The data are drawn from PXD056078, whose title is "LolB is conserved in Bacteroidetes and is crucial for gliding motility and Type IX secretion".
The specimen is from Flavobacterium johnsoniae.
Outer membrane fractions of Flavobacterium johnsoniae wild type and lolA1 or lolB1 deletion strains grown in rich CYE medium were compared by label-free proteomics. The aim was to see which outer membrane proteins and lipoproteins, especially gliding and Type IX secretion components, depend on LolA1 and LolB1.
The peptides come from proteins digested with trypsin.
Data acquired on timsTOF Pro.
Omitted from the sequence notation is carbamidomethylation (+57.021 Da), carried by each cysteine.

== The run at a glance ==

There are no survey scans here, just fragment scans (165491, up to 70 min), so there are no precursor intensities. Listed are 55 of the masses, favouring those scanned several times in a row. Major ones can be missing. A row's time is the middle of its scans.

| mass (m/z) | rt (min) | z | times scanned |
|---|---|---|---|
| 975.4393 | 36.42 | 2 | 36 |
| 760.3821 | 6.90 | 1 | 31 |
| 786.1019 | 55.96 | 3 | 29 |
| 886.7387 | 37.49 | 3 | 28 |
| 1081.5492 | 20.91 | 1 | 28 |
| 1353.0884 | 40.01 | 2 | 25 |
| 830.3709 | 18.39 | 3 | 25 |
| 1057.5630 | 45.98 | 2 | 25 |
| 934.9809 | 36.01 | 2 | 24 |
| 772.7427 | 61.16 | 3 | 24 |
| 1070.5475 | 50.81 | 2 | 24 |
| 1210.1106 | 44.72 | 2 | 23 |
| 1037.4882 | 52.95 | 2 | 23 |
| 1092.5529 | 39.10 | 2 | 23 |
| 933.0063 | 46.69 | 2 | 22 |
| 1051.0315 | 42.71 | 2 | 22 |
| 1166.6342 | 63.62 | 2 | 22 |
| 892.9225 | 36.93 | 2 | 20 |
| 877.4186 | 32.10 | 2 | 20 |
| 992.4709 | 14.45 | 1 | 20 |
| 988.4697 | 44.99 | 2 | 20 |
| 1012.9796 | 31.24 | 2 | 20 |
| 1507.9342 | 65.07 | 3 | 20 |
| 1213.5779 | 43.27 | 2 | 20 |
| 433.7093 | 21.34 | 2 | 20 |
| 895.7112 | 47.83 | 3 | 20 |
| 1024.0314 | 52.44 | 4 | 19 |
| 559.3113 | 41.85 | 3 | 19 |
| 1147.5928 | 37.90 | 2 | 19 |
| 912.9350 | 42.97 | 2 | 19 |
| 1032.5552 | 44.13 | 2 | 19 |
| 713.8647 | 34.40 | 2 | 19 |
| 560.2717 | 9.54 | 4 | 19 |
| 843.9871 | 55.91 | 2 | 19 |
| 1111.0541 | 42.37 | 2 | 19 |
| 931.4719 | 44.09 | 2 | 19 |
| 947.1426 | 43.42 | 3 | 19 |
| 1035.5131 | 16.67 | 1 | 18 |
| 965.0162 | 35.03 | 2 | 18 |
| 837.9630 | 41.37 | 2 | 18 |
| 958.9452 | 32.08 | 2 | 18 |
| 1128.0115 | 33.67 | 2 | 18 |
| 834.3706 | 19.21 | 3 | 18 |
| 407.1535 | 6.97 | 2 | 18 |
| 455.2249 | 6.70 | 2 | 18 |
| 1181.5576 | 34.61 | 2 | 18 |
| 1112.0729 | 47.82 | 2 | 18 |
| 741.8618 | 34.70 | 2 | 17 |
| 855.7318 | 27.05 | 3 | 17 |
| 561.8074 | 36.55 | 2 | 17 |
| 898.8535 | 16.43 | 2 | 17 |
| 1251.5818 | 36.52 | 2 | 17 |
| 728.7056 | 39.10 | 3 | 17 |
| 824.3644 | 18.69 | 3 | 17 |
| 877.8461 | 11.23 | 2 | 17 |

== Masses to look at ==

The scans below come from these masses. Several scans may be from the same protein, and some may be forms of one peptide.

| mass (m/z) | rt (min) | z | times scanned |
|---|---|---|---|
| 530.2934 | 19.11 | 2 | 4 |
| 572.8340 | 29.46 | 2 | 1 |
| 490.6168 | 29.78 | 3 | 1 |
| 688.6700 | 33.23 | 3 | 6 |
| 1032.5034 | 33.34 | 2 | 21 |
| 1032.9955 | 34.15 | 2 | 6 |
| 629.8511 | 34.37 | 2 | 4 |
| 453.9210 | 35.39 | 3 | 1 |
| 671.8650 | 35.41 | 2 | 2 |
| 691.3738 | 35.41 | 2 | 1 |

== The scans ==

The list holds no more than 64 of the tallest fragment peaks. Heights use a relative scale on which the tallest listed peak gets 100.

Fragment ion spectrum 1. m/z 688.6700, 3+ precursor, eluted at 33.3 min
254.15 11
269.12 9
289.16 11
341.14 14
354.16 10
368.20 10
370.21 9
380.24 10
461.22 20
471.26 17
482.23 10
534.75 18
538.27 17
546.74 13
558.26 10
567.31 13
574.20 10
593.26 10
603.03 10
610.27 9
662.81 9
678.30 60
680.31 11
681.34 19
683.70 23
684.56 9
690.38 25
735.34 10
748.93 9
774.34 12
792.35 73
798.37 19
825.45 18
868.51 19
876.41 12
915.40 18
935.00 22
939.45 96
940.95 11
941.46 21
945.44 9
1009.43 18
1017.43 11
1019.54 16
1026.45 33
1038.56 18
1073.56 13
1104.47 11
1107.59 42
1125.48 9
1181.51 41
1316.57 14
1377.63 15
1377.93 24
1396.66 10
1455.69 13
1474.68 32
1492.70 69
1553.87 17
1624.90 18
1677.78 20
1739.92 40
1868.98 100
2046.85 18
Best candidate: ALQGTTPGVNVSFNSGNMNR
Conf.: high, 90%
Lower-ranked matches: nothing close
Source protein: SusC-like TonB-dependent receptor (Fjoh_4814, A5FAF5)
Marked peaks: 289.16 -> y(2) | 368.20 -> PGVN internal | 370.21 -> b(4) | 471.26 -> b(5) | 678.30 -> y(6) | 774.34 -> y(7)-H2O | 792.35 -> y(7) | 825.45 -> b(9) | 876.41 -> y(17)^2 | 1009.43 -> y(9)-NH3 | 1026.45 -> y(9) | 1038.56 -> b(11) | 1107.59 -> b(12)-H2O | 1377.63 -> y(13)-H2O | 1474.68 -> y(14)-H2O | 1492.70 -> y(14) | 1677.78 -> y(16)-NH3

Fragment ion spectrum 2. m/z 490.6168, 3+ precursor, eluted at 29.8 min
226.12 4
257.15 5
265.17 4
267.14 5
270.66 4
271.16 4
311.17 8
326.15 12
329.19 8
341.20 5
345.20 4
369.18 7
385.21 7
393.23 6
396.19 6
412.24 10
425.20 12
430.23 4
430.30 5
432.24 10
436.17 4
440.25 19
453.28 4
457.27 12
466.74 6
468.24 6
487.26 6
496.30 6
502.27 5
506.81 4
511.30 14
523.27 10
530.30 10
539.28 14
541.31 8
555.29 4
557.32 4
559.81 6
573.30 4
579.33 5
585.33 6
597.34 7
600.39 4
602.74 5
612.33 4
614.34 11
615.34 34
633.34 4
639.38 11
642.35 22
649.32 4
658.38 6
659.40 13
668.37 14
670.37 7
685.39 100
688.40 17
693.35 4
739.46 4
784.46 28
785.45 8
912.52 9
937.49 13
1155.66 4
Best candidate: KTNLTGAVAS(-h2o)IDVAK
Conf.: high, 85%
Lower-ranked matches: nothing close
Source protein: SusC-like TonB-dependent receptor (Fjoh_4814, A5FAF5)
Marked peaks: 270.66 -> b(5)-H2O^2 | 311.17 -> AVAS(-h2o) internal | 393.23 -> b(8)^2 | 432.24 -> y(4) | 440.25 -> b(4)-NH3 | 457.27 -> b(4) | 511.30 -> b(11)-NH3^2 | 597.34 -> b(6)-H2O | 612.33 -> y(13)-NH3^2 | 614.34 -> y(6) | 615.34 -> b(6) | 668.37 -> b(7)-H2O | 685.39 -> y(7) | 784.46 -> y(8) | 785.45 -> b(8) | 912.52 -> y(10)

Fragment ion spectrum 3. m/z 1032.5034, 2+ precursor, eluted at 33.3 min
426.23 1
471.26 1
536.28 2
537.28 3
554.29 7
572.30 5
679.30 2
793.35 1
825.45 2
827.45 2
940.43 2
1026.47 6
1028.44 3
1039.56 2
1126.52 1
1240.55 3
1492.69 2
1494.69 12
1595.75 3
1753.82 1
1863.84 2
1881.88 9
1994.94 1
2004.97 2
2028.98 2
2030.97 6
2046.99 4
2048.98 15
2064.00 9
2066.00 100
The same neutral mass as scan 1, in a different charge state and at about the same time. Recurring here: that scan's b(5), b(9) and y(14).
Best candidate: ALQGTTPGVNVSFNSGNMNR
Conf.: low, 60%
Lower-ranked matches: nothing close
Source protein: SusC-like TonB-dependent receptor (Fjoh_4814, A5FAF5), if the peptide is right
Marked peaks: 471.26 -> b(5) | 554.29 -> b(6)-H2O | 572.30 -> b(6) | 825.45 -> b(9) | 1492.69 -> y(14) | 2064.00 -> parent

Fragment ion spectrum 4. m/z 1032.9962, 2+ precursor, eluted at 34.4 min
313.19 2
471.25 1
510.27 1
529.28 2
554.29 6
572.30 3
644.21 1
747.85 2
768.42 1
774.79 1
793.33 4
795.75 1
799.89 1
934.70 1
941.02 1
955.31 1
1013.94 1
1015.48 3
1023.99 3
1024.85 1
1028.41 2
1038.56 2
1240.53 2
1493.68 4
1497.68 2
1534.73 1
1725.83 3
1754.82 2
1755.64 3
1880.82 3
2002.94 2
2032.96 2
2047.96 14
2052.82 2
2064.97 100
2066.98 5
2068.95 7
Best candidate: ALQGTTPGVNVSFNSGNMN(deam)R
Conf.: very low, 30%
Lower-ranked matches: ALQGTTPGVNVSFNSGN(deam)MNR - very low, 30%; ALQGTTPGVNVSFN(deam)SGNMNR - very low, 25%
Source protein: SusC-like TonB-dependent receptor (Fjoh_4814, A5FAF5)
Marked peaks under the best match: 313.19 -> b(3) | 471.25 -> b(5) | 554.29 -> b(6)-H2O | 572.30 -> b(6) | 793.33 -> y(7) | 1023.99 -> parent-H2O^2 | 1038.56 -> b(11) | 1240.53 -> y(11) | 1493.68 -> y(14) | 1880.82 -> y(18) | 2064.97 -> parent

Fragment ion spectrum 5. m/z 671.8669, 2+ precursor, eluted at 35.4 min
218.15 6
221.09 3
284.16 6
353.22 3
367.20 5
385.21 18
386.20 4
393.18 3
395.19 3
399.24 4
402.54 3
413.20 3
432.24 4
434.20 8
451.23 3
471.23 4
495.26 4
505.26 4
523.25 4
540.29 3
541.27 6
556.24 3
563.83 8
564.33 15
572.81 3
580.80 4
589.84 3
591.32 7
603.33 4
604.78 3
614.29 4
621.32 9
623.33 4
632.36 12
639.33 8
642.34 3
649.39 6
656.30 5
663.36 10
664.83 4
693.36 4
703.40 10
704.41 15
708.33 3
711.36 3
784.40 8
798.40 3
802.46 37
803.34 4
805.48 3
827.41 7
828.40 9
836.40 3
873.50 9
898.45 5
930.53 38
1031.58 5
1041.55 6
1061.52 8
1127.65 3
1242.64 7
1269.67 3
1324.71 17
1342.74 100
Best candidate: TN(-nh3)LTGAVASIDVAK
Conf.: moderate, 70%
Lower-ranked matches: nothing close
Source protein: SusC-like TonB-dependent receptor (Fjoh_4814, A5FAF5), if the peptide is right
Marked peaks: 218.15 -> y(2) | 284.16 -> a(3) | 385.21 -> a(4) | 395.19 -> b(4)-H2O | 413.20 -> b(4) | 432.24 -> y(4) | 523.25 -> b(6)-H2O | 541.27 -> b(6) | 563.83 -> y(12)-H2O^2 | 564.33 -> y(12)-NH3^2 | 632.36 -> y(6) | 693.36 -> b(8)-H2O | 703.40 -> y(7) | 711.36 -> b(8) | 798.40 -> b(9) | 802.46 -> y(8) | 873.50 -> y(9) | 930.53 -> y(10) | 1031.58 -> y(11)

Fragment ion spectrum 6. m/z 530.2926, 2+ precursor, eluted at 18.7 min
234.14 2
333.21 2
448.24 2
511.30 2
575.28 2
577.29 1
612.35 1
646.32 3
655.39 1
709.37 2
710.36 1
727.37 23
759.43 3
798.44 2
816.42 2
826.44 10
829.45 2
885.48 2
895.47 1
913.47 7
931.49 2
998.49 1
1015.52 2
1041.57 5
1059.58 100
Best candidate: GSRPLTDVSK
Conf.: very high, 99%
Lower-ranked matches: nothing close
Source protein: SusC-like TonB-dependent receptor (Fjoh_4814, A5FAF5)
Marked peaks: 234.14 -> y(2) | 333.21 -> y(3) | 448.24 -> y(4) | 511.30 -> b(5) | 612.35 -> b(6) | 709.37 -> b(7)-H2O | 710.36 -> b(7)-NH3 | 727.37 -> b(7) | 759.43 -> y(7) | 826.44 -> b(8) | 885.48 -> a(9) | 895.47 -> b(9)-H2O | 913.47 -> b(9) | 1059.58 -> parent

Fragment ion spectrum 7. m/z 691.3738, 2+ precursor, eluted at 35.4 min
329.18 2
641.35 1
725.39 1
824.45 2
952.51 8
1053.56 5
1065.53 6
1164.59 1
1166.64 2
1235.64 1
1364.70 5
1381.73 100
Best candidate: TNLTGAVASIDVAK with a sodium ion in place of a proton (+21.982 Da) (unlocalised)
Conf.: high, 90%
Lower-ranked matches: nothing close
Source protein: SusC-like TonB-dependent receptor (Fjoh_4814, A5FAF5)
Marked peaks: 329.18 -> b(3) | 725.39 -> y(7) | 824.45 -> y(8) | 952.51 -> y(10) | 1053.56 -> y(11) | 1065.53 -> b(11) | 1164.59 -> b(12) | 1166.64 -> y(12) | 1235.64 -> b(13) | 1381.73 -> parent

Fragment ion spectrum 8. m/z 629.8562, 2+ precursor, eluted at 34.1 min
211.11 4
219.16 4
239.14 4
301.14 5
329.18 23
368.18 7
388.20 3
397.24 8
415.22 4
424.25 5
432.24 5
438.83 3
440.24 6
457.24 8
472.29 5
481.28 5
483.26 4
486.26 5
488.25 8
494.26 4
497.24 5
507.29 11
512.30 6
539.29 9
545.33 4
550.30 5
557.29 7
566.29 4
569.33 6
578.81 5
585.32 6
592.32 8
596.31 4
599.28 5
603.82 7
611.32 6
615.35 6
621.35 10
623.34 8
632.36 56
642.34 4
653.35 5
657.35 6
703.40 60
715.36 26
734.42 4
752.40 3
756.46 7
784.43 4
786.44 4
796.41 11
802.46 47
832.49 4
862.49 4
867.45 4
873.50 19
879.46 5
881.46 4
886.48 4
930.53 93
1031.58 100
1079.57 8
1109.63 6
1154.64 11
Best candidate: NLTGAVASIDVAK
Conf.: very high, 99%
Lower-ranked matches: nothing close
Source protein: SusC-like TonB-dependent receptor (Fjoh_4814, A5FAF5)
Marked peaks: 211.11 -> b(2)-NH3 | 329.18 -> b(3) | 415.22 -> y(4)-NH3 | 432.24 -> y(4) | 457.24 -> b(5) | 507.29 -> y(11)-H2O^2 | 539.29 -> b(6)-NH3 | 545.33 -> y(5) | 632.36 -> y(6) | 703.40 -> y(7) | 802.46 -> y(8) | 873.50 -> y(9) | 930.53 -> y(10) | 1031.58 -> y(11)

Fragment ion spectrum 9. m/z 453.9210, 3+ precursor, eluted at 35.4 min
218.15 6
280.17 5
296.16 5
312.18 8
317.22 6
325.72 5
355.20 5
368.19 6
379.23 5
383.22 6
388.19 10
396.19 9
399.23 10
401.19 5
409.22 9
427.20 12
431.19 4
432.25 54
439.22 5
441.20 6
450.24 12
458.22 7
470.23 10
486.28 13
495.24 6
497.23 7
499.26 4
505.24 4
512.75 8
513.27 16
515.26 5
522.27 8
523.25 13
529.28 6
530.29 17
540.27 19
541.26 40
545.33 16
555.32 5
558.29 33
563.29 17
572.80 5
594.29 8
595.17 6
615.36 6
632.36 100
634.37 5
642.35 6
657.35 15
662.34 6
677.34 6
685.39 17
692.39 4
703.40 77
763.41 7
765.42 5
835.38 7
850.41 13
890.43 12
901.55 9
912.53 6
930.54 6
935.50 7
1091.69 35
Against scan 8, the neutral mass is about 101.04 Da heavier. Shared peaks include that scan's y(4), y(5), y(6), y(7) and y(10). Shifted by that mass: scan 8's b(5) to 558.29 (b(6) here).
Best candidate: TNLTGAVASIDVAK
Conf.: very high, 99%
Lower-ranked matches: nothing close
Source protein: SusC-like TonB-dependent receptor (Fjoh_4814, A5FAF5)
Marked peaks: 218.15 -> y(2) | 317.22 -> y(3) | 432.25 -> y(4) | 470.23 -> b(5)-NH3 | 530.29 -> a(6) | 540.27 -> b(6)-H2O | 541.26 -> b(6)-NH3 | 545.33 -> y(5) | 558.29 -> b(6) | 632.36 -> y(6) | 657.35 -> b(7) | 685.39 -> y(7)-H2O | 703.40 -> y(7) | 912.53 -> y(10)-H2O | 930.54 -> y(10)

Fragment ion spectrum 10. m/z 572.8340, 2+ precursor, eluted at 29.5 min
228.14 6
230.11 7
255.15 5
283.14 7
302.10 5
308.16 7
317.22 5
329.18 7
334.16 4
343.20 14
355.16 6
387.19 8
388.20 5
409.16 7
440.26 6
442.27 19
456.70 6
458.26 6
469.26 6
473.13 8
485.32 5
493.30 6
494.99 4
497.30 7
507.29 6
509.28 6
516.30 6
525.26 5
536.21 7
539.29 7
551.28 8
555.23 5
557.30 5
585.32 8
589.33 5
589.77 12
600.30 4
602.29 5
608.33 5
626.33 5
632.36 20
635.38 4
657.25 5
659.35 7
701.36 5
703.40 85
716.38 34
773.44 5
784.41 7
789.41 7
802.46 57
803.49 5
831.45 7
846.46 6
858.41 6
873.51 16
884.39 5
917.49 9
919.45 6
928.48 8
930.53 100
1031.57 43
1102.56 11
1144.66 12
Compared with scan 8, the neutral mass is about 114.04 Da lighter. Shared peaks include scan 8's y(6), y(7), y(8), y(9), y(10) and y(11). Shifted by that mass: scan 8's b(5) to 343.20 (b(4) here).
Best candidate: LTGAVASIDVAK
Conf.: very high, 99%
Lower-ranked matches: nothing close
Source protein: SusC-like TonB-dependent receptor (Fjoh_4814, A5FAF5)
Marked peaks: 228.14 -> GAV internal | 317.22 -> y(3) | 343.20 -> b(4) | 387.19 -> ASID internal | 442.27 -> b(5) | 507.29 -> y(11)-H2O^2 | 516.30 -> y(11)^2 | 632.36 -> y(6) | 703.40 -> y(7) | 802.46 -> y(8) | 873.51 -> y(9) | 930.53 -> y(10) | 1031.57 -> y(11) | 1144.66 -> parent

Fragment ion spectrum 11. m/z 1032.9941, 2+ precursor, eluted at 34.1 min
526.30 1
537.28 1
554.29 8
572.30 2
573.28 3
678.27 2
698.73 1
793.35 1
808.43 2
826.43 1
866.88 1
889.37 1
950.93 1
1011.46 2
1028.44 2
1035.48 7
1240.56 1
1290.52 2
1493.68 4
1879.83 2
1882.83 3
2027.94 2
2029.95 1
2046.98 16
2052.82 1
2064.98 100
Best candidate: ALQGTTPGVNVSFNSGNMN(deam)R
Conf.: very low, 10%
Lower-ranked matches: ALQGTTPGVNVSFNSGN(deam)MNR - very low, 10%; ALQGTTPGVN(deam)VSFNSGNMNR - very low, 10%; ALQGTTPGVNVSFN(deam)SGNMNR - very low, 10%
Source protein: SusC-like TonB-dependent receptor (Fjoh_4814, A5FAF5), if the peptide is right
Marked peaks under the best match: 554.29 -> b(6)-H2O | 572.30 -> b(6) | 808.43 -> b(9)-NH3 | 1240.56 -> y(11) | 1493.68 -> y(14) | 2064.98 -> parent

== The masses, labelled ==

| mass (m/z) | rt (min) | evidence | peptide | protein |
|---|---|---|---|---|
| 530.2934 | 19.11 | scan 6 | GSRPLTDVSK | SusC-like TonB-dependent receptor (A5FAF5) |
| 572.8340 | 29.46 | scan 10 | LTGAVASIDVAK | SusC-like TonB-dependent receptor (A5FAF5) |
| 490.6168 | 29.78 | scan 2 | KTNLTGAVAS(-h2o)IDVAK | SusC-like TonB-dependent receptor (A5FAF5) |
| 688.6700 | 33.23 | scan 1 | ALQGTTPGVNVSFNSGNMNR | SusC-like TonB-dependent receptor (A5FAF5) |
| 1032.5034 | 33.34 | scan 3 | ALQGTTPGVNVSFNSGNMNR (uncertain) | SusC-like TonB-dependent receptor (A5FAF5), if the peptide is right |
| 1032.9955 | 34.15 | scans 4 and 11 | ALQGTTPGVNVSFNSGNMN(deam)R (site uncertain) | SusC-like TonB-dependent receptor (A5FAF5) |
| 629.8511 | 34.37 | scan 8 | NLTGAVASIDVAK | SusC-like TonB-dependent receptor (A5FAF5) |
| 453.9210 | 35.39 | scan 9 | TNLTGAVASIDVAK | SusC-like TonB-dependent receptor (A5FAF5) |
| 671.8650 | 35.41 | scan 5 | TN(-nh3)LTGAVASIDVAK (uncertain) | SusC-like TonB-dependent receptor (A5FAF5), if the peptide is right |
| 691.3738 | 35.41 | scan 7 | TNLTGAVASIDVAK + a sodium ion in place of a proton (+21.982 Da) (site open) | SusC-like TonB-dependent receptor (A5FAF5) |

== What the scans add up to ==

- Scans 1, 2, 4, 6, 7, 8, 9 and 10: 6 peptides of SusC-like TonB-dependent receptor (Fjoh_4814, A5FAF5). These scans cover residues 113-127 and 130-159 of its 1095 residues. Scans 3, 5 and 11 may belong here too.